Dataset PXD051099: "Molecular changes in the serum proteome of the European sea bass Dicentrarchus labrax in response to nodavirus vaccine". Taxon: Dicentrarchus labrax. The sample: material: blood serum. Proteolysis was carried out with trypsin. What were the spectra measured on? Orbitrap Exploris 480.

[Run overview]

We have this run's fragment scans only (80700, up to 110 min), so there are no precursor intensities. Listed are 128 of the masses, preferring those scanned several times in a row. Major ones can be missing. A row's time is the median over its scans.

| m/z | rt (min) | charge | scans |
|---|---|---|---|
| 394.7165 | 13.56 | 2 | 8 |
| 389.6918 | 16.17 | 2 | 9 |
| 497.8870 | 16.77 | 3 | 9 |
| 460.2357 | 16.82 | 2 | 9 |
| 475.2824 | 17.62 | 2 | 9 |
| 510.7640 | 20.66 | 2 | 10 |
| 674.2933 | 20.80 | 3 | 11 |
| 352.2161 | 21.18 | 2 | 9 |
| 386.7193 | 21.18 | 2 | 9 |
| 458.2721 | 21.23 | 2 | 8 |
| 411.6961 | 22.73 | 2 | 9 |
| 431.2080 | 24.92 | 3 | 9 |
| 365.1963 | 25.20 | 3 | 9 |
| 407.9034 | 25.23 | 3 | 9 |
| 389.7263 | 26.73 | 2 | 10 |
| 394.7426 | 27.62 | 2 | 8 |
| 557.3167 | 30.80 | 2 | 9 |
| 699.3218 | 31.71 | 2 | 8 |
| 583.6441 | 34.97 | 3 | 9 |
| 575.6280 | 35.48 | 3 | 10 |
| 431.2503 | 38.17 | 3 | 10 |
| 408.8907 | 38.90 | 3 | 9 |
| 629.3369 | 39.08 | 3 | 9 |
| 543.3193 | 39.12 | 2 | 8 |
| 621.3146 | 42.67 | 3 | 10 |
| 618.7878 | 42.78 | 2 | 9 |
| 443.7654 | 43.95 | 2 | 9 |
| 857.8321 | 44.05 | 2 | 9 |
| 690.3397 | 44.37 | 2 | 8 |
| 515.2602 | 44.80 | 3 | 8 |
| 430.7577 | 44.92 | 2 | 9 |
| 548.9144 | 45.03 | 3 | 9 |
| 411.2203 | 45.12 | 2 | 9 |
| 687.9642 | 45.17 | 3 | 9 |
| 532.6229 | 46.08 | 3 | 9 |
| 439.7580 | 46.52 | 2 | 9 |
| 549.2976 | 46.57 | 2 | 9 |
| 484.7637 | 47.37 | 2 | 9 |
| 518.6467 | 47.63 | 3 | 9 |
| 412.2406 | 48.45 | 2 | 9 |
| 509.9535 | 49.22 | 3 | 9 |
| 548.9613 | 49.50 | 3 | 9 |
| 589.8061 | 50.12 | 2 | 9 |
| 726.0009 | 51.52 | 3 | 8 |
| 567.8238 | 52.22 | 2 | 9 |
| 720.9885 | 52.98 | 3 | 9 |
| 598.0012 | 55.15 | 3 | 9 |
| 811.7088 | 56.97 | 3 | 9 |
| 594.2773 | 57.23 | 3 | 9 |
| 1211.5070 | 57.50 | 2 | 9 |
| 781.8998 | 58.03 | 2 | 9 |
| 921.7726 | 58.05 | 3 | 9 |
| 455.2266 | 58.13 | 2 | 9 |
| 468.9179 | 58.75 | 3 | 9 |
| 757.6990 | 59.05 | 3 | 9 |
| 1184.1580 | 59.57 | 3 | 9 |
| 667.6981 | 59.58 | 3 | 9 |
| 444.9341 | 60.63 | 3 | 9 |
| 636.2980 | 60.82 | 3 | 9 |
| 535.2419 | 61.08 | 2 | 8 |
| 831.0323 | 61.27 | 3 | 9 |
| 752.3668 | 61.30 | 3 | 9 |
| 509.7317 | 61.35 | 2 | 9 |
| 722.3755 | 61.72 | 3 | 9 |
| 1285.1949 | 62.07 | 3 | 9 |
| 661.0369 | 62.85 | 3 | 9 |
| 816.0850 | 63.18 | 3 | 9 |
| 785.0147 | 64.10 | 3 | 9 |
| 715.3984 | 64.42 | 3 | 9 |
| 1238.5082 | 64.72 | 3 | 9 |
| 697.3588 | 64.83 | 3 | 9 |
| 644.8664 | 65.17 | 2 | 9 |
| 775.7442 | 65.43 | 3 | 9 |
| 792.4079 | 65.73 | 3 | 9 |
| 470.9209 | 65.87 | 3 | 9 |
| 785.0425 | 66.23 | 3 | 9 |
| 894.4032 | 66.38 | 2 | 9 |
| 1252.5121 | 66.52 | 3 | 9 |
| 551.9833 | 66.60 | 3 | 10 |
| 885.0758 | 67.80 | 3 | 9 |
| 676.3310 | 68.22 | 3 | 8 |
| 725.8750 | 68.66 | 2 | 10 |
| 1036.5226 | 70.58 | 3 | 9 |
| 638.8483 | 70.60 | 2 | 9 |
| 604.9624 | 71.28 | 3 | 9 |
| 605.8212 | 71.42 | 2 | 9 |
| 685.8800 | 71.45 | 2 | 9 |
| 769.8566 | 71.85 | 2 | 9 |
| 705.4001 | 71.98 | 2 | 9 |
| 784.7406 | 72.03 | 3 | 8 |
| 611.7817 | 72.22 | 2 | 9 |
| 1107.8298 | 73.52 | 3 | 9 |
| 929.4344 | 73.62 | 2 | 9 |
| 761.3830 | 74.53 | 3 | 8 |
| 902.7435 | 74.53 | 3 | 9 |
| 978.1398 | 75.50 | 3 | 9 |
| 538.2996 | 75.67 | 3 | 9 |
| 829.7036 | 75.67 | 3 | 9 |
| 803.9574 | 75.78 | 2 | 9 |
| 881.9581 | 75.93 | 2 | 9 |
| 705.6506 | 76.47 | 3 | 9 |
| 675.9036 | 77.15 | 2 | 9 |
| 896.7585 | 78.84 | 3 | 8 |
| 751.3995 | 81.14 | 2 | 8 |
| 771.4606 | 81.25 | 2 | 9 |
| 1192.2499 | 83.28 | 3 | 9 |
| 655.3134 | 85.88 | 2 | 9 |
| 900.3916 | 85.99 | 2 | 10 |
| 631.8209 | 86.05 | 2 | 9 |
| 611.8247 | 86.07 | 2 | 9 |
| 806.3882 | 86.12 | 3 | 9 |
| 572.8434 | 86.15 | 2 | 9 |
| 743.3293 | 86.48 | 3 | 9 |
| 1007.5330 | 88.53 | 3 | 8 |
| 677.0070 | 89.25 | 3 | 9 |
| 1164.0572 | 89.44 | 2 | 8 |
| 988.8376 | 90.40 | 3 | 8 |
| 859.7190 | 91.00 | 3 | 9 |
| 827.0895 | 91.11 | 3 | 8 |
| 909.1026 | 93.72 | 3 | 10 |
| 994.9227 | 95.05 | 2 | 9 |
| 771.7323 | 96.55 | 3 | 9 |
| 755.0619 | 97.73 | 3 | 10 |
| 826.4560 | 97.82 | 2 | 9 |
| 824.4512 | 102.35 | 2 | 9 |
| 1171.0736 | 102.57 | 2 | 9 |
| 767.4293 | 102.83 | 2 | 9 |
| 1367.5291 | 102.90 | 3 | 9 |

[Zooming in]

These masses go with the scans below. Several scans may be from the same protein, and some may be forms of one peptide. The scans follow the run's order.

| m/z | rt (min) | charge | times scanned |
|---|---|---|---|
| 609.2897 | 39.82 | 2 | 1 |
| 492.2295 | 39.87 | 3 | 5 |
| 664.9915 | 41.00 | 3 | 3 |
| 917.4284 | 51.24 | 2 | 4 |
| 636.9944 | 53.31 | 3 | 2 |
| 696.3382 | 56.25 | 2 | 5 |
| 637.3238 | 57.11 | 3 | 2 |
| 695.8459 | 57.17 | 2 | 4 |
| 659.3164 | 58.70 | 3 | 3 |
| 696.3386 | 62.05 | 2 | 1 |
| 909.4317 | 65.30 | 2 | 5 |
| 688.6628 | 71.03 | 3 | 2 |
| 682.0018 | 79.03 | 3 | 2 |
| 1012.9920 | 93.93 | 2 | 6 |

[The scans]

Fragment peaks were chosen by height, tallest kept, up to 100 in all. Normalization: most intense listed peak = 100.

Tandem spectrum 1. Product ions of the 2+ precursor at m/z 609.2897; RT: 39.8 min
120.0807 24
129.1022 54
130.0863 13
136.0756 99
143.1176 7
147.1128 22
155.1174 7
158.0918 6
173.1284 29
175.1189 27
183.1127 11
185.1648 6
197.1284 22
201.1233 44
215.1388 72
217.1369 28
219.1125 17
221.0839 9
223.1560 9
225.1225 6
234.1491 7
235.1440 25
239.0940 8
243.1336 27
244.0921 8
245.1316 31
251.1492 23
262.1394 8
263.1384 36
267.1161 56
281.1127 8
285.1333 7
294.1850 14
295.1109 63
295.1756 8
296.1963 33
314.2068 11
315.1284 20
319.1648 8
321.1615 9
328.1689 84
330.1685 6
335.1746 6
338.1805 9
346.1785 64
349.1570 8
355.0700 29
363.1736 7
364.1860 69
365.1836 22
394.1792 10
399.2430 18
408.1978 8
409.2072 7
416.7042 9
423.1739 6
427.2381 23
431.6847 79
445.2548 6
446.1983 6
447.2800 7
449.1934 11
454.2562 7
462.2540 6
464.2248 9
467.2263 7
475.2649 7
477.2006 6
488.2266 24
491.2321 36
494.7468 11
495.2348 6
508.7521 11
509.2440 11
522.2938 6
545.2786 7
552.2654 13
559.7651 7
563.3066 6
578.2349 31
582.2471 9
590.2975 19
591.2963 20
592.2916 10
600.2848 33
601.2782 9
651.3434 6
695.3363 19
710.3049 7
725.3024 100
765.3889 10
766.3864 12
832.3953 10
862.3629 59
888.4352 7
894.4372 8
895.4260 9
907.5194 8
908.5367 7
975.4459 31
Peak identities: 120.0807 is immonium F, 158.0918 is y1-NH3, 175.1189 is y1, 215.1388 is a2, 225.1225 is b2-H2O, 243.1336 is b2, 423.1739 is y6-NH3^2+, 431.6847 is y6^2+, 449.1934 is y3, 475.2649 is b4-H2O, 488.2266 is y7^2+, 578.2349 is y4, 600.2848 is parent-H2O^2+, 725.3024 is y5, 862.3629 is y6, 975.4459 is y7
ID: EILHFEC(cam)NR
ID confidence: near certain
Source protein: Sushi domain-containing protein (A0A8C4NNZ1)

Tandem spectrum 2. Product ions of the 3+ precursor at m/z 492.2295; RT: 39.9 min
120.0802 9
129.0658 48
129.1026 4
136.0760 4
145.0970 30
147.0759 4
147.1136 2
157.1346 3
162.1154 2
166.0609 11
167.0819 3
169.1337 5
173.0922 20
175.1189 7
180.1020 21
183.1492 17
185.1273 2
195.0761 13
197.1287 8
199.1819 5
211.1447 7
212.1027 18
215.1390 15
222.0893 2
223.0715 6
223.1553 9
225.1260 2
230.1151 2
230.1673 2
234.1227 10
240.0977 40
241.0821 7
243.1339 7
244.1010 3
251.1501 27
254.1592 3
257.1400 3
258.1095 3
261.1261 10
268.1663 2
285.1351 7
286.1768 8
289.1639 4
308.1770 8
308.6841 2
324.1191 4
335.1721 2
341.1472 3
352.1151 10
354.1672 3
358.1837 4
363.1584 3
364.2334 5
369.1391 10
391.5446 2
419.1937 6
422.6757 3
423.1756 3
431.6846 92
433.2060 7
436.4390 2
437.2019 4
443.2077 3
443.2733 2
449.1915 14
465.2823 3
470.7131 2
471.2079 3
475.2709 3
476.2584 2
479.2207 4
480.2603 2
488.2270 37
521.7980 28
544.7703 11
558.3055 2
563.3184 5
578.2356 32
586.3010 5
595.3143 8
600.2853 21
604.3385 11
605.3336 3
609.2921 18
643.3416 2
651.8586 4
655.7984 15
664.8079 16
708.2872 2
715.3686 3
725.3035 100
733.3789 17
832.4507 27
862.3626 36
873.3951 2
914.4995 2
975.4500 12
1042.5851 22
Relative to scan 1, this peptide measures about 257.10 Da heavier. Shared peaks include scan 1's y1, y3, y4, y5, y6, y6^2+, y7 and y7^2+.
Peak identities: 120.0802 is immonium F, 175.1189 is y1, 215.1390 is internal-EI-CO, 223.1553 is internal-LH-CO, 230.1151 is a2, 240.0977 is b2-H2O, 241.0821 is b2-NH3, 243.1339 is internal-EI, 251.1501 is internal-LH, 257.1400 is internal-HF-CO, 258.1095 is b2, 285.1351 is internal-HF, 289.1639 is y2, 363.1584 is y5^2+, 364.2334 is internal-ILH, 369.1391 is b3-H2O, 422.6757 is y6-H2O^2+, 423.1756 is y6-NH3^2+, 431.6846 is y6^2+, 449.1915 is y3, 479.2207 is y7-H2O^2+, 488.2270 is y7^2+, 544.7703 is y8^2+, 578.2356 is y4, 595.3143 is b5-H2O, 600.2853 is y9-H2O^2+, 609.2921 is y9^2+, 664.8079 is y10-NH3^2+, 725.3035 is y5, 862.3626 is y6, 975.4500 is y7
ID: EQEILHFEC(cam)NR
ID confidence: near certain
Source protein: Sushi domain-containing protein (A0A8C4NNZ1)
Further peaks fit a co-eluting peptide: TALM(ox)PIVESVRDK (3+, m/z 492.27): 147.1136 is y1, 173.0922 is b2, 286.1768 is b3, 604.3385 is y5, 832.4507 is y7, 1042.5851 is y9

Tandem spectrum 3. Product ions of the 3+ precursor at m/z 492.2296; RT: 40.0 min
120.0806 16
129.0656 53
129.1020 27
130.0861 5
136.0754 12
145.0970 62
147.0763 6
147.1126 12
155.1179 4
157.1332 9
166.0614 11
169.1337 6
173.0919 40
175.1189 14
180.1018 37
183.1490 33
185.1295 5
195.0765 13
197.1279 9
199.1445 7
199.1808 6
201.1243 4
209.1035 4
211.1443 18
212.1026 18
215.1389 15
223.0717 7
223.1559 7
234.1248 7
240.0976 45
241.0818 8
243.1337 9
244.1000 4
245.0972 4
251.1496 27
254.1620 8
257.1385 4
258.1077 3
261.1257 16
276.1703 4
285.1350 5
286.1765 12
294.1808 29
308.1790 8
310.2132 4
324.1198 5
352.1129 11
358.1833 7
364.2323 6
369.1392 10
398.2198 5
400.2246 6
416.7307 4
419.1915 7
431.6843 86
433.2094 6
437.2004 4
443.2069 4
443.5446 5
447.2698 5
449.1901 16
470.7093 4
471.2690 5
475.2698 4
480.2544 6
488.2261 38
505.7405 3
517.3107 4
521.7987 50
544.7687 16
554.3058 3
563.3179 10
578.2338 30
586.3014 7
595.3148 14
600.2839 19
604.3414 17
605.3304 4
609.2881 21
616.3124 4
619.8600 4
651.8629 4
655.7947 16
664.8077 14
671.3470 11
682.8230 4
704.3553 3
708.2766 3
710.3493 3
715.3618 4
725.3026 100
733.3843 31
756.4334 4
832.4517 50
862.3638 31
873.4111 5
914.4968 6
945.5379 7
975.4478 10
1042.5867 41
The same precursor as scan 2 and at about the same time. The peaks in common include scan 2's y4, y5, y6, y6^2+, y7, y7^2+, y8^2+ and y9^2+.
Peak identities: 120.0806 is immonium F, 175.1189 is y1, 240.0976 is b2-H2O, 241.0818 is b2-NH3, 258.1077 is b2, 364.2323 is internal-ILH, 369.1392 is b3-H2O, 398.2198 is internal-LHF, 431.6843 is y6^2+, 449.1901 is y3, 488.2261 is y7^2+, 544.7687 is y8^2+, 578.2338 is y4, 600.2839 is y9-H2O^2+, 609.2881 is y9^2+, 664.8077 is y10-NH3^2+, 708.2766 is y5-NH3, 725.3026 is y5, 862.3638 is y6, 975.4478 is y7
ID: EQEILHFEC(cam)NR
ID confidence: near certain
Source protein: Sushi domain-containing protein (A0A8C4NNZ1)
Further peaks fit a co-eluting peptide: TALM(ox)PIVESVRDK (3+, m/z 492.27): 147.1126 is y1, 173.0919 is b2, 286.1765 is b3, 433.2094 is b4, 517.3107 is y4, 604.3414 is y5, 733.3843 is y6, 832.4517 is y7, 945.5379 is y8, 1042.5867 is y9

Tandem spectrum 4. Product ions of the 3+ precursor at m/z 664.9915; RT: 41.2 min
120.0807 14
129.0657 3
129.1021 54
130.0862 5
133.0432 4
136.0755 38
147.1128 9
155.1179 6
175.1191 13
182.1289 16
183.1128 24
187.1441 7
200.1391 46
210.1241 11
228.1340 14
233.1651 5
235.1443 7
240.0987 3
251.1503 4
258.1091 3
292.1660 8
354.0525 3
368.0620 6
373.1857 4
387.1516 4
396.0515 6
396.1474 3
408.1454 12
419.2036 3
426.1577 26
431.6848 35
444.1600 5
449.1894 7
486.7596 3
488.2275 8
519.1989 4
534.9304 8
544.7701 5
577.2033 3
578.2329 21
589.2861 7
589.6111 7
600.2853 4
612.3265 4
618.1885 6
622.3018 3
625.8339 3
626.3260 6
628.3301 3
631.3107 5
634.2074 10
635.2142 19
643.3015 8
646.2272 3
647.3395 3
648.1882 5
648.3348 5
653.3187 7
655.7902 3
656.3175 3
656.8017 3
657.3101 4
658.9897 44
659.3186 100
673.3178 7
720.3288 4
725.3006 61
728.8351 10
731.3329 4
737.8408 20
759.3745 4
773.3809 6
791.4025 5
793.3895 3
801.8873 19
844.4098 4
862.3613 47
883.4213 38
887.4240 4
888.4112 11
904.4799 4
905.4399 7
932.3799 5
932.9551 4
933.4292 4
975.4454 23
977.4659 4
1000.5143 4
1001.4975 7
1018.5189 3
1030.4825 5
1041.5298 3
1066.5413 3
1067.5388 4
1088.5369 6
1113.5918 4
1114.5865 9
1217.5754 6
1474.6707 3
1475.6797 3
Against scan 3, this peptide measures about 518.29 Da heavier. Shared peaks include that scan's y3, y4, y5, y6, y6^2+, y7, y7^2+ and y8^2+.
Peak identities: 120.0807 is immonium F, 133.0432 is immonium C(cam), 136.0755 is immonium Y, 175.1191 is y1, 200.1391 is a2, 210.1241 is b2-H2O, 228.1340 is b2, 240.0987 is internal-EQ-H2O, 251.1503 is internal-LH, 258.1091 is internal-EQ, 292.1660 is internal-YK, 373.1857 is b3-H2O, 387.1516 is internal-EQE, 431.6848 is y6^2+, 449.1894 is y3, 488.2275 is y7^2+, 534.9304 is y12^3+, 544.7701 is y8^2+, 578.2329 is y4, 589.2861 is y13^3+, 600.2853 is y9-H2O^2+, 622.3018 is y14^3+, 625.8339 is b10-H2O^2+, 626.3260 is b10-NH3^2+, 631.3107 is b5-NH3, 648.3348 is b5, 658.9897 is parent-H2O^3+, 659.3186 is parent-NH3^3+, 673.3178 is y10^2+, 725.3006 is y5, 728.8351 is y11-H2O^2+, 737.8408 is y11^2+, 759.3745 is b6-NH3, 801.8873 is y12^2+, 862.3613 is y6, 883.4213 is y13^2+, 887.4240 is b7-H2O, 888.4112 is b7-NH3, 905.4399 is b7, 932.9551 is y14^2+, 975.4454 is y7, 1000.5143 is b8-H2O, 1001.4975 is b8-NH3, 1018.5189 is b8, 1088.5369 is y8, 1113.5918 is b9-H2O, 1114.5865 is b9-NH3, 1217.5754 is y9, 1474.6707 is y11, 1475.6797 is y11 M+1
ID: QVYKEQEILHFEC(cam)NR
ID confidence: near certain
Source protein: Sushi domain-containing protein (A0A8C4NNZ1)

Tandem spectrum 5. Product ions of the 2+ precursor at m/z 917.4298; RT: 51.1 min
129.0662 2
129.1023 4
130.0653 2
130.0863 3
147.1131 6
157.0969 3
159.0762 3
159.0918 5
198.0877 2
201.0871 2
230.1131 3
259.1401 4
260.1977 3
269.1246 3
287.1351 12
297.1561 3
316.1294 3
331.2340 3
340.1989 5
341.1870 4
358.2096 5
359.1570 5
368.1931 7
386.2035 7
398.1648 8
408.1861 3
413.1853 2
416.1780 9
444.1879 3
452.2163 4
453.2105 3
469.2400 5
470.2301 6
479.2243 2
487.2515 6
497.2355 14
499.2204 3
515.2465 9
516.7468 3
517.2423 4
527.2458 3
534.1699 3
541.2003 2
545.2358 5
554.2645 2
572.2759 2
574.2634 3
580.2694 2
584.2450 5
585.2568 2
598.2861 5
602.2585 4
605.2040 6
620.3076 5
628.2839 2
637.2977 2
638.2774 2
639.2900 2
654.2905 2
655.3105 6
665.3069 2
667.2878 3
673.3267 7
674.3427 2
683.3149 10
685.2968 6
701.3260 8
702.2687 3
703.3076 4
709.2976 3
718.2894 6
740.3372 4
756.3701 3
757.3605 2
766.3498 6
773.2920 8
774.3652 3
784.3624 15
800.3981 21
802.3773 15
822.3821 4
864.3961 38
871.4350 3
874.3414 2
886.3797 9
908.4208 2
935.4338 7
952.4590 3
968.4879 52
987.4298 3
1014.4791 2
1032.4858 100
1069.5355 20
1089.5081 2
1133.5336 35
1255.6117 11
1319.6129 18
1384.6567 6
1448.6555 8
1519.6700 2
Peak identities: 129.0662 is internal-GA, 129.1023 is a2, 130.0863 is y1-NH3, 147.1131 is y1, 157.0969 is b2, 159.0762 is internal-GT, 159.0918 is immonium W, 201.0871 is internal-AE, 230.1131 is internal-TGA, 260.1977 is y2, 287.1351 is internal-GTGA, 297.1561 is b4-H2O, 316.1294 is internal-EW, 331.2340 is y3, 358.2096 is a5, 359.1570 is internal-TGAE, 368.1931 is b5-H2O, 386.2035 is b5, 413.1853 is internal-PAPM(ox), 444.1879 is internal-GAEW, 487.2515 is a6, 497.2355 is b6-H2O, 515.2465 is b6, 516.7468 is y9^2+, 534.1699 is internal-PM(ox)C(cam)E, 605.2040 is internal-PM(ox)C(cam)EA, 620.3076 is y5, 673.3267 is a7, 683.3149 is b7-H2O, 701.3260 is b7, 718.2894 is internal-PM(ox)C(cam)EAI, 784.3624 is b8-H2O, 800.3981 is y7-CH4SO, 802.3773 is b8, 864.3961 is y7, 871.4350 is y8-CH4SO, 908.4208 is parent-H2O^2+, 935.4338 is y8, 952.4590 is b10-H2O, 968.4879 is y9-CH4SO, 1014.4791 is y9-H2O, 1032.4858 is y9, 1069.5355 is y10-CH4SO, 1133.5336 is y10, 1255.6117 is y11-CH4SO, 1319.6129 is y11, 1384.6567 is y12-CH4SO, 1448.6555 is y12
ID: VGTGAEWTPAPM(ox)C(cam)EAIK
ID confidence: near certain
Source protein: Sushi domain-containing protein (A0A8C4NNZ1)

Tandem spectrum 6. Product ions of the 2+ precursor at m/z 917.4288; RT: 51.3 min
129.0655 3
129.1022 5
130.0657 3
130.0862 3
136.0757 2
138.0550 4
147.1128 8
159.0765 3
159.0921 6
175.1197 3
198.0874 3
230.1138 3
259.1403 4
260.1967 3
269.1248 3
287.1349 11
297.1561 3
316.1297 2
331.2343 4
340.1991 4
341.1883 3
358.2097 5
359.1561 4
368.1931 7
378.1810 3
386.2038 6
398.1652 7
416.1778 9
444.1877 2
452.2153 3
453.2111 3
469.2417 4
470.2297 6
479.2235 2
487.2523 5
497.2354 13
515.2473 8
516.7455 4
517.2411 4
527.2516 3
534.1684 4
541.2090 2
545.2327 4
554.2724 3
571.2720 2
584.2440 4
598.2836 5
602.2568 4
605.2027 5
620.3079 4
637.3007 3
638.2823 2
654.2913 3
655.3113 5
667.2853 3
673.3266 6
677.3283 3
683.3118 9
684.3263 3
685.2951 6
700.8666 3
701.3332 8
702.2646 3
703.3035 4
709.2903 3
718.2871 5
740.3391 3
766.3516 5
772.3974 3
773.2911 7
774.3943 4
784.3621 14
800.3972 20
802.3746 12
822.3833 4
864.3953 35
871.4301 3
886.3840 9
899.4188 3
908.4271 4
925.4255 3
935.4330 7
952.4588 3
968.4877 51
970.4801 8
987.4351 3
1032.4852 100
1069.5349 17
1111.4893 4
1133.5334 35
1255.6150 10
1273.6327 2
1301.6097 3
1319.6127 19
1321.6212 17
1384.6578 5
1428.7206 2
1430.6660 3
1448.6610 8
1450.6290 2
Same precursor as scan 5 and at about the same time. Recurring here: that scan's y5, y7, y8, y9, y9^2+, y10, y11 and y12.
Peak identities: 129.0655 is internal-GA, 129.1022 is a2, 130.0862 is y1-NH3, 147.1128 is y1, 159.0765 is internal-GT, 159.0921 is immonium W, 230.1138 is internal-TGA, 260.1967 is y2, 287.1349 is internal-GTGA, 297.1561 is b4-H2O, 316.1297 is internal-EW, 331.2343 is y3, 358.2097 is a5, 359.1561 is internal-TGAE, 368.1931 is b5-H2O, 386.2038 is b5, 444.1877 is internal-GAEW, 487.2523 is a6, 497.2354 is b6-H2O, 515.2473 is b6, 516.7455 is y9^2+, 534.1684 is internal-PM(ox)C(cam)E, 605.2027 is internal-PM(ox)C(cam)EA, 620.3079 is y5, 683.3118 is b7-H2O, 718.2871 is internal-PM(ox)C(cam)EAI, 784.3621 is b8-H2O, 800.3972 is y7-CH4SO, 802.3746 is b8, 864.3953 is y7, 871.4301 is a9, 899.4188 is b9, 908.4271 is parent-H2O^2+, 935.4330 is y8, 952.4588 is b10-H2O, 968.4877 is y9-CH4SO, 1032.4852 is y9, 1069.5349 is y10-CH4SO, 1133.5334 is y10, 1255.6150 is y11-CH4SO, 1301.6097 is y11-H2O, 1319.6127 is y11, 1384.6578 is y12-CH4SO, 1448.6610 is y12
ID: VGTGAEWTPAPM(ox)C(cam)EAIK
ID confidence: near certain
Source protein: Sushi domain-containing protein (A0A8C4NNZ1)

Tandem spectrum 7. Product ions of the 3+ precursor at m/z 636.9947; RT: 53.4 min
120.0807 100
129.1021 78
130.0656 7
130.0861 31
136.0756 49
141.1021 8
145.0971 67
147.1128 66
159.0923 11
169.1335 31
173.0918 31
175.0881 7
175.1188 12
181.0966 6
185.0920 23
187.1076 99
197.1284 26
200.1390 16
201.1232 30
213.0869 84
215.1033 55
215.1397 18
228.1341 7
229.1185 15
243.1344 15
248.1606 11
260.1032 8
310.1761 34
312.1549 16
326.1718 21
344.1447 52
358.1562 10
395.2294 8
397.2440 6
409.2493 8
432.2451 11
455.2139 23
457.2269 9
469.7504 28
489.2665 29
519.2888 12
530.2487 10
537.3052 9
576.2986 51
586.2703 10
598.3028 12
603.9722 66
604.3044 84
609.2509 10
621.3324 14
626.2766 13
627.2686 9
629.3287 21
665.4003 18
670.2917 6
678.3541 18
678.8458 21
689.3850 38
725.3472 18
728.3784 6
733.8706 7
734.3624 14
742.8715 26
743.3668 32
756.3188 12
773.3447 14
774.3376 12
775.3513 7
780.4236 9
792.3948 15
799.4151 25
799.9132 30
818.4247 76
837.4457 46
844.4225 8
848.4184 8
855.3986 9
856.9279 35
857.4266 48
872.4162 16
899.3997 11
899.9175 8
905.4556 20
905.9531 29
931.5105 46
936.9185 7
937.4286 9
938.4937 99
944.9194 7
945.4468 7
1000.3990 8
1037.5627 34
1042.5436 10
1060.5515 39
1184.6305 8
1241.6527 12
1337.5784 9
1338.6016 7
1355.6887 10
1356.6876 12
Peak identities: 120.0807 is immonium F, 129.1021 is y1-H2O, 130.0861 is y1-NH3, 136.0756 is immonium Y, 147.1128 is y1, 169.1335 is a2, 197.1284 is b2, 310.1761 is y2, 312.1549 is b3, 326.1718 is internal-PDI, 409.2493 is y3, 455.2139 is internal-PDIE, 469.7504 is y8^2+, 519.2888 is y9^2+, 537.3052 is y4, 603.9722 is y16^3+, 604.3044 is y16^3+ M+1, 621.3324 is y11^2+, 626.2766 is internal-PDIENG, 665.4003 is y5, 678.3541 is y12^2+, 725.3472 is b7, 733.8706 is y13-H2O^2+, 734.3624 is y13-NH3^2+, 742.8715 is y13^2+, 743.3668 is y13^2+ M+1, 780.4236 is y6, 799.4151 is y14^2+, 799.9132 is y14^2+ M+1, 837.4457 is y7, 844.4225 is a8, 848.4184 is y15-NH3^2+, 856.9279 is y15^2+, 857.4266 is y15^2+ M+1, 872.4162 is b8, 905.4556 is y16^2+, 905.9531 is y16^2+ M+1, 938.4937 is y8, 1037.5627 is y9, 1184.6305 is y10, 1241.6527 is y11, 1355.6887 is y12, 1356.6876 is y12 M+1
ID: VPDIENGFVTGDKQVYK
ID confidence: near certain
Source protein: Sushi domain-containing protein (A0A8C4NNZ1)
Further peaks fit a co-eluting peptide: DVEIEISGPSTK (2+, m/z 637.83): 215.1033 is b2, 248.1606 is y2, 344.1447 is b3, 432.2451 is y4, 457.2269 is b4, 489.2665 is y5, 576.2986 is y6, 586.2703 is b5, 689.3850 is y7, 818.4247 is y8, 931.5105 is y9, 1060.5515 is y10

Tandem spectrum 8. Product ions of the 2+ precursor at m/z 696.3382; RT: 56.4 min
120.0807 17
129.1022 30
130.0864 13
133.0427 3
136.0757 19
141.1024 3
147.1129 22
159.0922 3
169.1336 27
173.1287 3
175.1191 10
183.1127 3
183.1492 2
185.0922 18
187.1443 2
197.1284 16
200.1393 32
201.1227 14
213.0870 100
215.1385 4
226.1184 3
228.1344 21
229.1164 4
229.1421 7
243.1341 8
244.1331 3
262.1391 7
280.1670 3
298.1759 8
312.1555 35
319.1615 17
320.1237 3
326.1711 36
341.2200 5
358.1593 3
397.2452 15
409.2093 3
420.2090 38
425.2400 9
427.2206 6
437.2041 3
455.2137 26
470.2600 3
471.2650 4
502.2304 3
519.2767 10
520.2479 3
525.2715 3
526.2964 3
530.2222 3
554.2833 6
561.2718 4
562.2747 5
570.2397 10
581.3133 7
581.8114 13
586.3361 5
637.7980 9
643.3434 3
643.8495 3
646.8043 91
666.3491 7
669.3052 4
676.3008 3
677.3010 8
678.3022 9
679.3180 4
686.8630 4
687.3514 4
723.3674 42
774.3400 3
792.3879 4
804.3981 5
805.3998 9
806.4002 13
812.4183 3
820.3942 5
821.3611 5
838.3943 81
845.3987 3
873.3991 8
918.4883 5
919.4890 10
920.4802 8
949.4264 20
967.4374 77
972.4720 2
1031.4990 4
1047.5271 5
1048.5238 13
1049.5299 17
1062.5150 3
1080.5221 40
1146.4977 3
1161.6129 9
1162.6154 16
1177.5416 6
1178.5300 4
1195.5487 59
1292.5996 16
Relative to scan 7, this peptide measures about 517.30 Da lighter. Shared peaks include that scan's b2, b3 and y1. Moved by the same mass, divided by the ion's charge: scan 7's y12 to 838.3943 (y8 here), y16^2+ to 646.8043 (y12^2+ here).
Peak identities: 120.0807 is immonium F, 129.1022 is y1-H2O, 130.0864 is y1-NH3, 147.1129 is y1, 169.1336 is a2, 173.1287 is internal-VT-CO, 183.1127 is internal-VT-H2O, 185.0922 is internal-PD-CO, 197.1284 is b2, 201.1227 is internal-VT, 213.0870 is internal-PD, 215.1385 is internal-IE-CO, 229.1164 is internal-DI, 243.1341 is internal-IE, 262.1391 is y2, 312.1555 is b3, 319.1615 is y3, 320.1237 is internal-N(deam)GF, 326.1711 is internal-PDI, 358.1593 is internal-DIE, 397.2452 is a4, 420.2090 is y4, 425.2400 is b4, 455.2137 is internal-PDIE, 519.2767 is y5, 554.2833 is b5, 570.2397 is internal-PDIEN(deam), 637.7980 is y12-H2O^2+, 646.8043 is y12^2+, 666.3491 is y6, 669.3052 is b6, 723.3674 is y7, 821.3611 is y8-NH3, 838.3943 is y8, 845.3987 is a8, 873.3991 is b8, 949.4264 is y9-H2O, 967.4374 is y9, 972.4720 is b9, 1062.5150 is y10-H2O, 1080.5221 is y10, 1177.5416 is y11-H2O, 1178.5300 is y11-NH3, 1195.5487 is y11, 1292.5996 is y12
ID: VPDIEN(deam)GFVTGDK
ID confidence: near certain
Source protein: Sushi domain-containing protein (A0A8C4NNZ1)

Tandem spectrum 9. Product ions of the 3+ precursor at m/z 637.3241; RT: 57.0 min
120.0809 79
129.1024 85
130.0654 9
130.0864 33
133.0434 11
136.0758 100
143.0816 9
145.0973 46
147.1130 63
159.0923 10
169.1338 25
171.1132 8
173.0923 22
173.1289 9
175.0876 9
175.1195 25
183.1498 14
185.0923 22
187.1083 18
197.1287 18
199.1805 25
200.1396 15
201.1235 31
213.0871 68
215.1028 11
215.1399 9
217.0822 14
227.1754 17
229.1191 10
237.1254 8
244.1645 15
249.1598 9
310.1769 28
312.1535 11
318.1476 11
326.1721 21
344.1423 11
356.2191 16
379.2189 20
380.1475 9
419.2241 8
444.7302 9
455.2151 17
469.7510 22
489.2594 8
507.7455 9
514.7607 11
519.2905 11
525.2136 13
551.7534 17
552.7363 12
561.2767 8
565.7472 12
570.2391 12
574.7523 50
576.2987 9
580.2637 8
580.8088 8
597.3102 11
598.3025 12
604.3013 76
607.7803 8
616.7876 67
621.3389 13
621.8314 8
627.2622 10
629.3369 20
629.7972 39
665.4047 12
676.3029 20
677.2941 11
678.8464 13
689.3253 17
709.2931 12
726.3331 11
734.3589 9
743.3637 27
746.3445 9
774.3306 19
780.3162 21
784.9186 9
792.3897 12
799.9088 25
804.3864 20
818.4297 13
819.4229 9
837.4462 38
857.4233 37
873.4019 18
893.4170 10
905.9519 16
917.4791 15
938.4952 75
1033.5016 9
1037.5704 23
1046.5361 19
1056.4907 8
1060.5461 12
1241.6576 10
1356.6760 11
Relative to scan 7, this peptide measures about 0.99 Da heavier. Shared peaks include that scan's y5, y7, y8, y8^2+, y9, y9^2+, y11 and y11^2+. Shifted by that mass, divided by the ion's charge: scan 7's b7 to 726.3331, b8 to 873.4019, y12 to 1356.6760, y12^2+ to 678.8464, y13^2+ to 743.3637.
Peak identities: 120.0809 is immonium F, 129.1024 is y1-H2O, 130.0864 is y1-NH3, 136.0758 is immonium Y, 147.1130 is y1, 169.1338 is a2, 197.1287 is b2, 310.1769 is y2, 312.1535 is b3, 326.1721 is internal-PDI, 419.2241 is y7^2+, 455.2151 is internal-PDIE, 469.7510 is y8^2+, 519.2905 is y9^2+, 570.2391 is internal-PDIEN(deam), 604.3013 is y16^3+, 621.3389 is y11^2+, 627.2622 is internal-PDIEN(deam)G, 665.4047 is y5, 678.8464 is y12^2+, 726.3331 is b7, 734.3589 is y13-H2O^2+, 743.3637 is y13^2+, 792.3897 is b15-NH3^2+, 799.9088 is y14^2+, 837.4462 is y7, 857.4233 is y15^2+, 873.4019 is b8, 905.9519 is y16^2+, 938.4952 is y8, 1037.5704 is y9, 1056.4907 is b10-NH3, 1241.6576 is y11, 1356.6760 is y12
ID: VPDIEN(deam)GFVTGDKQVYK
ID confidence: near certain
Source protein: Sushi domain-containing protein (A0A8C4NNZ1)

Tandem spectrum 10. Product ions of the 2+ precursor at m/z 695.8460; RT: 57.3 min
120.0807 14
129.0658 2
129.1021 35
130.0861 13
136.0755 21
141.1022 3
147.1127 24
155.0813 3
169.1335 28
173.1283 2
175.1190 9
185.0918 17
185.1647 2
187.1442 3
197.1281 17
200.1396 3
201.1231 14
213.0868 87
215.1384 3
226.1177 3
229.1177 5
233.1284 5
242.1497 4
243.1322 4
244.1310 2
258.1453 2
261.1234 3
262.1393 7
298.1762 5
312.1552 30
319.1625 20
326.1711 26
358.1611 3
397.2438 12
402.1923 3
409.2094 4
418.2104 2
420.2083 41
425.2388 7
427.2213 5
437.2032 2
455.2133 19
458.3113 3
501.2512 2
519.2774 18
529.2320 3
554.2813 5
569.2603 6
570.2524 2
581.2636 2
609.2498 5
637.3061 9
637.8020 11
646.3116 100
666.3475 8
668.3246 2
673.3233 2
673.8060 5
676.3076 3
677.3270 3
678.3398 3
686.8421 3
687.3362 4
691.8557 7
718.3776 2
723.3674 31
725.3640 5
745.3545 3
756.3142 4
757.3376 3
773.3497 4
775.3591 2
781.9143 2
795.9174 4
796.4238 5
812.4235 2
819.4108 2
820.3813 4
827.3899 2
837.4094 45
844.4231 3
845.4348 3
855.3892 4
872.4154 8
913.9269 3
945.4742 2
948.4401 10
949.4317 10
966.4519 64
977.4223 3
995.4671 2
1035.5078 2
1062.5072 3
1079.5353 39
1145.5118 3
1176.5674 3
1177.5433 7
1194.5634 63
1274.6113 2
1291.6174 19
Relative to scan 8, this peptide measures about 0.98 Da lighter. Recurring here: that scan's b5, y1, y2, y3, y4, y5, y6 and y7. Shifted by that mass: that scan's b6 to 668.3246, b8 to 872.4154, y8 to 837.4094, y9 to 966.4519, y10 to 1079.5353.
Peak identities: 120.0807 is immonium F, 129.1021 is y1-H2O, 130.0861 is y1-NH3, 147.1127 is y1, 169.1335 is a2, 173.1283 is internal-VT-CO, 185.0918 is internal-PD-CO, 197.1281 is b2, 201.1231 is internal-VT, 213.0868 is internal-PD, 215.1384 is internal-IE-CO, 229.1177 is internal-DI, 243.1322 is internal-IE, 244.1310 is y2-H2O, 258.1453 is internal-VTG, 262.1393 is y2, 312.1552 is b3, 319.1625 is y3, 326.1711 is internal-PDI, 358.1611 is internal-DIE, 397.2438 is a4, 418.2104 is internal-NGFV, 420.2083 is y4, 425.2388 is b4, 455.2133 is internal-PDIE, 519.2774 is y5, 554.2813 is b5, 569.2603 is internal-PDIEN, 637.3061 is y12-H2O^2+, 637.8020 is y12-NH3^2+, 646.3116 is y12^2+, 666.3475 is y6, 668.3246 is b6, 686.8421 is parent-H2O^2+, 687.3362 is parent-NH3^2+, 723.3674 is y7, 820.3813 is y8-NH3, 837.4094 is y8, 844.4231 is a8, 855.3892 is b8-NH3, 872.4154 is b8, 948.4401 is y9-H2O, 949.4317 is y9-NH3, 966.4519 is y9, 1062.5072 is y10-NH3, 1079.5353 is y10, 1177.5433 is y11-NH3, 1194.5634 is y11, 1291.6174 is y12
ID: VPDIENGFVTGDK
ID confidence: near certain
Source protein: Sushi domain-containing protein (A0A8C4NNZ1)

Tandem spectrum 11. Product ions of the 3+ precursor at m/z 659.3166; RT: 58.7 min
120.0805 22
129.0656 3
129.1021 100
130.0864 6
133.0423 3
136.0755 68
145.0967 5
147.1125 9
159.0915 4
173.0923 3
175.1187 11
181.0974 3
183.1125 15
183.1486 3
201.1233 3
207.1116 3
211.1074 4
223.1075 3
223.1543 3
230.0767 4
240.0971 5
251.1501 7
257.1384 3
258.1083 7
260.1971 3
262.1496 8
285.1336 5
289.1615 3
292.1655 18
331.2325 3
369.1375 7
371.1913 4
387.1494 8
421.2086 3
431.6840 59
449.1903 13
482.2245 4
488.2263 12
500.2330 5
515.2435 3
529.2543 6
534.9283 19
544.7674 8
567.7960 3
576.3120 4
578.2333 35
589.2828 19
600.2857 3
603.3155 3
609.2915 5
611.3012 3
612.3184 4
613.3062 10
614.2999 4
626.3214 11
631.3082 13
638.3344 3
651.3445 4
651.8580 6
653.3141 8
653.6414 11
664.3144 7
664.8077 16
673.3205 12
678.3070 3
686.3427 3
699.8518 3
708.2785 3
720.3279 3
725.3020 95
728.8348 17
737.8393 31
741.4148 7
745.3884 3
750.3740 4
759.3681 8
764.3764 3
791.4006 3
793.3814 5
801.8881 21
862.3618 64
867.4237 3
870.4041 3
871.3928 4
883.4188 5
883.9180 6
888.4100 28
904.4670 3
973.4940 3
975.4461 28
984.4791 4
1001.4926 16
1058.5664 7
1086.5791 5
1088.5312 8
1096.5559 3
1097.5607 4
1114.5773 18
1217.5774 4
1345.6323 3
Relative to scan 4, the neutral mass is about 17.02 Da lighter. The peaks in common include scan 4's y8^2+, y9, y10^2+, y11^2+, y12^2+, y12^3+, y13^2+ and y13^3+. Moved by the same mass: that scan's b2 to 211.1074, b5 to 631.3082, b7 to 888.4100, b8 to 1001.4926.
Peak identities: 120.0805 is immonium F, 133.0423 is immonium C(cam), 136.0755 is immonium Y, 175.1187 is y1, 183.1125 is a2, 211.1074 is b2, 223.1543 is internal-LH-CO, 240.0971 is internal-EQ-H2O, 251.1501 is internal-LH, 257.1384 is internal-HF-CO, 258.1083 is internal-EQ, 285.1336 is internal-HF, 289.1615 is y2, 292.1655 is internal-YK, 369.1375 is internal-EQE-H2O, 371.1913 is internal-QEI, 387.1494 is internal-EQE, 421.2086 is internal-YKE, 431.6840 is y6^2+, 449.1903 is y3, 488.2263 is y7^2+, 500.2330 is internal-EQEI, 515.2435 is internal-KEQE, 534.9283 is y12^3+, 544.7674 is y8^2+, 578.2333 is y4, 589.2828 is y13^3+, 600.2857 is y9-H2O^2+, 603.3155 is a5, 609.2915 is y9^2+, 626.3214 is b10^2+, 631.3082 is b5, 653.3141 is parent-H2O^3+, 653.6414 is parent-NH3^3+, 664.3144 is y10-H2O^2+, 664.8077 is y10-NH3^2+, 673.3205 is y10^2+, 699.8518 is b11^2+, 708.2785 is y5-NH3, 725.3020 is y5, 728.8348 is y11-H2O^2+, 737.8393 is y11^2+, 759.3681 is b6, 764.3764 is b12^2+, 793.3814 is y12-NH3^2+, 801.8881 is y12^2+, 862.3618 is y6, 870.4041 is b7-H2O, 883.4188 is y13^2+, 883.9180 is y13^2+ M+1, 888.4100 is b7, 973.4940 is a8, 975.4461 is y7, 1001.4926 is b8, 1086.5791 is a9, 1088.5312 is y8, 1096.5559 is b9-H2O, 1097.5607 is b9-H2O M+1, 1114.5773 is b9, 1217.5774 is y9, 1345.6323 is y10
ID: (pyro)-QVYKEQEILHFEC(cam)NR
ID confidence: near certain
Source protein: Sushi domain-containing protein (A0A8C4NNZ1)

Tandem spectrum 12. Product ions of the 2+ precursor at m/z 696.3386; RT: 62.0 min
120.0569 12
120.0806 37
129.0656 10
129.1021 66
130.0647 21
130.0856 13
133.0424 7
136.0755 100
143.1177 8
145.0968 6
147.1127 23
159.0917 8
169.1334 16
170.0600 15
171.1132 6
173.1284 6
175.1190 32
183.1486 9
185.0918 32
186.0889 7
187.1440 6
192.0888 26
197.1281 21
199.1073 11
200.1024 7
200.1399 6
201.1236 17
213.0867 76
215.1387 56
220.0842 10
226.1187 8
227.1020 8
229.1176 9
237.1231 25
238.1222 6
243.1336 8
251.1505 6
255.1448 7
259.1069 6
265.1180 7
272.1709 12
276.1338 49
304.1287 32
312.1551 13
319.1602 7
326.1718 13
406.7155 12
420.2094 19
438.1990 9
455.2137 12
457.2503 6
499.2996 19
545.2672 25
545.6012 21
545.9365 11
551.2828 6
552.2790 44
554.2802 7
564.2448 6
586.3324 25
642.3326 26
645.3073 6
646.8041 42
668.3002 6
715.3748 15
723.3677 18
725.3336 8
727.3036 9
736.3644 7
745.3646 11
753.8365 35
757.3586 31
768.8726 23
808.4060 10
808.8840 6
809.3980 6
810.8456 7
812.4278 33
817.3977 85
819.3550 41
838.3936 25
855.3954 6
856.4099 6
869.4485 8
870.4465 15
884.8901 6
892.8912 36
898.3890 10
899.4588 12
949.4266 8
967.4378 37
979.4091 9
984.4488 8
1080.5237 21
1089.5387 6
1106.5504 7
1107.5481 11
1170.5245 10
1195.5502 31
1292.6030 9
The same precursor as scan 8, but 6 min later. Recurring here: that scan's y4, y7, y8, y9, y10, y11, y12 and y12^2+.
Peak identities: 120.0806 is immonium F, 129.1021 is y1-H2O, 130.0856 is y1-NH3, 147.1127 is y1, 169.1334 is a2, 197.1281 is b2, 312.1551 is b3, 319.1602 is y3, 420.2094 is y4, 554.2802 is b5, 646.8041 is y12^2+, 723.3677 is y7, 838.3936 is y8, 855.3954 is b8-H2O, 949.4266 is y9-H2O, 967.4378 is y9, 1080.5237 is y10, 1195.5502 is y11, 1292.6030 is y12
ID: VPDIEN(deam)GFVTGDK
ID confidence: near certain
Source protein: Sushi domain-containing protein (A0A8C4NNZ1)

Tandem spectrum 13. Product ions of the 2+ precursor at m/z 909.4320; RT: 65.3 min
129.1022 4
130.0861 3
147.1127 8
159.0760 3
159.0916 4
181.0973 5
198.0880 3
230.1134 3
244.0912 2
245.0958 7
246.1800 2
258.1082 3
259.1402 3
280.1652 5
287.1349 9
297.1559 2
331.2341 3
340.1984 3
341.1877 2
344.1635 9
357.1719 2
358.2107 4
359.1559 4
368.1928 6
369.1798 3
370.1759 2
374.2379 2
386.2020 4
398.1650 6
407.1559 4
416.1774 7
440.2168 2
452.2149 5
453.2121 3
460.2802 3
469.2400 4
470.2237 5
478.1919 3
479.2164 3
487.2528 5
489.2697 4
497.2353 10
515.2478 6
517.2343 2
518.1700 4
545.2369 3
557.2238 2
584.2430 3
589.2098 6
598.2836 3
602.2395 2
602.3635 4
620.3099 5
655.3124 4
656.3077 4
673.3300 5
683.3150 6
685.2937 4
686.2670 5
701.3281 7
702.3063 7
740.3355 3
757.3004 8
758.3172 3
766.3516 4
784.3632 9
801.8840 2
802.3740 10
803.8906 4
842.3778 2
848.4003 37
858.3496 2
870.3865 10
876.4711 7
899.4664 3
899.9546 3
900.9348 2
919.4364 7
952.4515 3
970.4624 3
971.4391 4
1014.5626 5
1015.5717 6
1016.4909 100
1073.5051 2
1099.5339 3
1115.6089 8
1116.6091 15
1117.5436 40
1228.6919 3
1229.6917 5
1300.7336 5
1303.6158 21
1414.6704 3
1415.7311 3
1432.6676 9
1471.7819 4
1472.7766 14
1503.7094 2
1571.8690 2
Compared with scan 6, the neutral mass is about 15.99 Da lighter. Shared peaks include scan 6's b5, b6, b8, y1, y3 and y5. Shifted by that mass: scan 6's y7 to 848.4003, y8 to 919.4364, y9 to 1016.4909, y10 to 1117.5436, y11 to 1303.6158.
Peak identities: 129.1022 is a2, 130.0861 is y1-NH3, 147.1127 is y1, 159.0760 is internal-GT, 159.0916 is immonium W, 230.1134 is internal-TGA, 258.1082 is internal-GAE, 287.1349 is internal-GTGA, 297.1559 is b4-H2O, 331.2341 is y3, 358.2107 is a5, 359.1559 is internal-TGAE, 368.1928 is b5-H2O, 386.2020 is b5, 460.2802 is y4, 487.2528 is a6, 497.2353 is b6-H2O, 515.2478 is b6, 557.2238 is internal-PAPMC(cam), 589.2098 is internal-PMC(cam)EA, 620.3099 is y5, 673.3300 is a7, 683.3150 is b7-H2O, 686.2670 is internal-PAPMC(cam)E, 701.3281 is b7, 784.3632 is b8-H2O, 802.3740 is b8, 848.4003 is y7, 919.4364 is y8, 952.4515 is b10-H2O, 970.4624 is b10, 1016.4909 is y9, 1099.5339 is y10-H2O, 1117.5436 is y10, 1303.6158 is y11, 1414.6704 is y12-H2O, 1432.6676 is y12, 1503.7094 is y13
ID: VGTGAEWTPAPMC(cam)EAIK
ID confidence: near certain
Source protein: Sushi domain-containing protein (A0A8C4NNZ1)
Further peaks fit a co-eluting peptide: M(ox)PVGDAITGNQILDQVK (2+, m/z 907.97): 245.0958 is b2, 246.1800 is y2, 344.1635 is b3, 374.2379 is y3, 489.2697 is y4, 1014.5626 is y9, 1115.6089 is y10, 1228.6919 is y11, 1471.7819 is y14

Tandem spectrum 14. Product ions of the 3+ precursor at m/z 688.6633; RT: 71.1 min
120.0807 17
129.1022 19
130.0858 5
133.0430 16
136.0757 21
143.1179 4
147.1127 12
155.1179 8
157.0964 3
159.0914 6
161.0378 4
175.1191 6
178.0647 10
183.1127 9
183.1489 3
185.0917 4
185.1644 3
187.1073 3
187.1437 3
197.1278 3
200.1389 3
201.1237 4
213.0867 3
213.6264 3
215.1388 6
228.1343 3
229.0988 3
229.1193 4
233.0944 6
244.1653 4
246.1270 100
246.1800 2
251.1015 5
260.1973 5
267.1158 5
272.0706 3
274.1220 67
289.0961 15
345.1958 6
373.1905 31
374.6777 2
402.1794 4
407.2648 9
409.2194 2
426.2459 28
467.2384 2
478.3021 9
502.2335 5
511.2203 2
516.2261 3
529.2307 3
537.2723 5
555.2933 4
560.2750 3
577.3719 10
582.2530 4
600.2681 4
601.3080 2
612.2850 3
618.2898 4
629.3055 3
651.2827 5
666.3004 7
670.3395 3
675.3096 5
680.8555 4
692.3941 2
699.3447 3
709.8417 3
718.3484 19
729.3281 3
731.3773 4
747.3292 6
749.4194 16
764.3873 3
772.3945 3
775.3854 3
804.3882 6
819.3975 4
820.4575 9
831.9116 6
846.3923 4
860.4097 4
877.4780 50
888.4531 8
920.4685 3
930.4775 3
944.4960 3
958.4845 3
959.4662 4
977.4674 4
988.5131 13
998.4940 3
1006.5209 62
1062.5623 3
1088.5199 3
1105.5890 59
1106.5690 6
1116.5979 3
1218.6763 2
Peak identities: 133.0430 is a1, 136.0757 is immonium Y, 175.1191 is y1, 213.6264 is y4^2+, 272.0706 is b2-NH3, 289.0961 is b2, 402.1794 is b3, 409.2194 is y4-NH3, 426.2459 is y4, 516.2261 is b4, 537.2723 is y5-H2O, 555.2933 is y5, 601.3080 is a5, 612.2850 is b5-NH3, 629.3055 is b5, 718.3484 is y6, 819.3975 is y7, 831.9116 is y15^2+, 888.4531 is y16^2+, 959.4662 is y9-H2O, 977.4674 is y9
ID: C(cam)QLNLPPIEGTTYEPPGR, carrying a sodium ion in place of a proton (+21.982 Da) at an undetermined site
ID confidence: very likely
Source protein: Sushi domain-containing protein (A0A8C4NNZ1)

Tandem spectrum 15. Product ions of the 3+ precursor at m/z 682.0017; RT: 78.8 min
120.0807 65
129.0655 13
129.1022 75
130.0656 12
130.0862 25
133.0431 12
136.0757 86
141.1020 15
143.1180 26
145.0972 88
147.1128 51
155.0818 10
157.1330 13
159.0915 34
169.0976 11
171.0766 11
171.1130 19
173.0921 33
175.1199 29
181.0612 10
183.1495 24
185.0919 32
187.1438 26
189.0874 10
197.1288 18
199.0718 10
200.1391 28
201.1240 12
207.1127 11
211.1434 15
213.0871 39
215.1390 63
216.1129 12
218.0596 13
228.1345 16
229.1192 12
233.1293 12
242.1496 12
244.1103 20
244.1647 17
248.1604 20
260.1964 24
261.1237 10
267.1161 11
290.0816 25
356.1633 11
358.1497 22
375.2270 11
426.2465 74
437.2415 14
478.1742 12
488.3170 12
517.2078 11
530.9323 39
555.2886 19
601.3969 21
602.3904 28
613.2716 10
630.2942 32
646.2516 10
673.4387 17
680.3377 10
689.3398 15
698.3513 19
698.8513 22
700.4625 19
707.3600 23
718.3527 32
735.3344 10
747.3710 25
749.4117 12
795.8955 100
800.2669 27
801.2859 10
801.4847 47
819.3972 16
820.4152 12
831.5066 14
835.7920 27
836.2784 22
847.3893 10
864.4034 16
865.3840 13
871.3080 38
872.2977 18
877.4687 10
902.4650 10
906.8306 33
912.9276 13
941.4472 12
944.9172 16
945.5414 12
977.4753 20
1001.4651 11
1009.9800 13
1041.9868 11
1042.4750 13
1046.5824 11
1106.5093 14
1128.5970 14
Peak identities: 133.0431 is a1, 136.0757 is immonium Y, 175.1199 is y1, 290.0816 is b2, 426.2465 is y4, 437.2415 is internal-PPIE, 517.2078 is b4, 555.2886 is y5, 613.2716 is b5-NH3, 630.2942 is b5, 698.3513 is y13-H2O^2+, 698.8513 is y13-NH3^2+, 707.3600 is y13^2+, 718.3527 is y6, 819.3972 is y7, 877.4687 is y16^2+, 977.4753 is y9, 1106.5093 is y10
ID: C(cam)Q(deam)LNLPPIEGTTYEPPGR at M+1
ID confidence: very likely
Source protein: Sushi domain-containing protein (A0A8C4NNZ1)

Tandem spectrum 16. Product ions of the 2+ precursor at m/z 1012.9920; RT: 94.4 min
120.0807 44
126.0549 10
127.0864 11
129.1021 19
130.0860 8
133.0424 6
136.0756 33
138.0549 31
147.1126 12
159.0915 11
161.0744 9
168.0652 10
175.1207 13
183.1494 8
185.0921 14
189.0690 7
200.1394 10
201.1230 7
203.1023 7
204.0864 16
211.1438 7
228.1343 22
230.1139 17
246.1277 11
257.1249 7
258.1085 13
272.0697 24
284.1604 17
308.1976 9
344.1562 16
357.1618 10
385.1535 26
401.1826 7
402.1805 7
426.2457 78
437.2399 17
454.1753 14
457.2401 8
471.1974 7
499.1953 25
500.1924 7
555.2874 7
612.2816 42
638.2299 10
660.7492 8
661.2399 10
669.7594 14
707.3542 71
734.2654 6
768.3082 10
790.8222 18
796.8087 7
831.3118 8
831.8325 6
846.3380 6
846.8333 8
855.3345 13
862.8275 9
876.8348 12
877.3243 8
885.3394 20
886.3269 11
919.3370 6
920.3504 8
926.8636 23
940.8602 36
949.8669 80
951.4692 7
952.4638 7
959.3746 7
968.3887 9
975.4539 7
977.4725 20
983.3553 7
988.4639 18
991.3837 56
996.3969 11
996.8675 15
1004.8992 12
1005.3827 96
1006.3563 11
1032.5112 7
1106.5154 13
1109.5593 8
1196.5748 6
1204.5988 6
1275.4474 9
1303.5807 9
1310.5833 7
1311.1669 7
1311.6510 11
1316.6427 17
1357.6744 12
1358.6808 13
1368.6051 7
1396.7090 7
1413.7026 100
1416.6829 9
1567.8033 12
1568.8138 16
Peak identities: 133.0424 is a1, 136.0756 is immonium Y, 175.1207 is y1, 272.0697 is b2-NH3, 308.1976 is internal-LPP, 385.1535 is b3-NH3, 402.1805 is b3, 426.2457 is y4, 437.2399 is internal-PPIE, 499.1953 is b4, 555.2874 is y5, 612.2816 is b5, 707.3542 is y13^2+, 977.4725 is y9, 1106.5154 is y10, 1316.6427 is y12, 1413.7026 is y13
ID: C(cam)QLN(-nh3)LPPIEGTTYEPPGR
ID confidence: toss-up
Other contenders: C(cam)Q(-nh3)LNLPPIEGTTYEPPGR (long shot)
Source protein: Sushi domain-containing protein (A0A8C4NNZ1), if the peptide is right

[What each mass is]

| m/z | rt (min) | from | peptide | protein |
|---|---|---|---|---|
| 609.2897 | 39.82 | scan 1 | EILHFEC(cam)NR | Sushi domain-containing protein (A0A8C4NNZ1) |
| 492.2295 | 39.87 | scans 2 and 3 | EQEILHFEC(cam)NR | Sushi domain-containing protein (A0A8C4NNZ1) |
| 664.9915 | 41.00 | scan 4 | QVYKEQEILHFEC(cam)NR | Sushi domain-containing protein (A0A8C4NNZ1) |
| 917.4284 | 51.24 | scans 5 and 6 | VGTGAEWTPAPM(ox)C(cam)EAIK | Sushi domain-containing protein (A0A8C4NNZ1) |
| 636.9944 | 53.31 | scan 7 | VPDIENGFVTGDKQVYK | Sushi domain-containing protein (A0A8C4NNZ1) |
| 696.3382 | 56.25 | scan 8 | VPDIEN(deam)GFVTGDK | Sushi domain-containing protein (A0A8C4NNZ1) |
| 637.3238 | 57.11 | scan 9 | VPDIEN(deam)GFVTGDKQVYK | Sushi domain-containing protein (A0A8C4NNZ1) |
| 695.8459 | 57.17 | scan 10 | VPDIENGFVTGDK | Sushi domain-containing protein (A0A8C4NNZ1) |
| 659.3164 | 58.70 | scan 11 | (pyro)-QVYKEQEILHFEC(cam)NR | Sushi domain-containing protein (A0A8C4NNZ1) |
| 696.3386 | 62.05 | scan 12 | VPDIEN(deam)GFVTGDK | Sushi domain-containing protein (A0A8C4NNZ1) |
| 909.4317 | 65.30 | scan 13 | VGTGAEWTPAPMC(cam)EAIK | Sushi domain-containing protein (A0A8C4NNZ1) |
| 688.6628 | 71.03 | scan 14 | C(cam)QLNLPPIEGTTYEPPGR and a sodium ion in place of a proton (+21.982 Da), position not fixed by the fragments | Sushi domain-containing protein (A0A8C4NNZ1) |
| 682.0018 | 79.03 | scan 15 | C(cam)Q(deam)LNLPPIEGTTYEPPGR at M+1 | Sushi domain-containing protein (A0A8C4NNZ1) |
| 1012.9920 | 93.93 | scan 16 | C(cam)QLN(-nh3)LPPIEGTTYEPPGR (only a guess) | Sushi domain-containing protein (A0A8C4NNZ1), if the peptide is right |

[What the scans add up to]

- Scans 1, 2, 3, 4, 5, 6, 7, 8, 9, 10, 11, 12, 13, 14 and 15: 7 peptides of Sushi domain-containing protein (A0A8C4NNZ1). These scans cover residues 212-239 and 254-288 of its 1129 residues. Scan 16 may belong here too.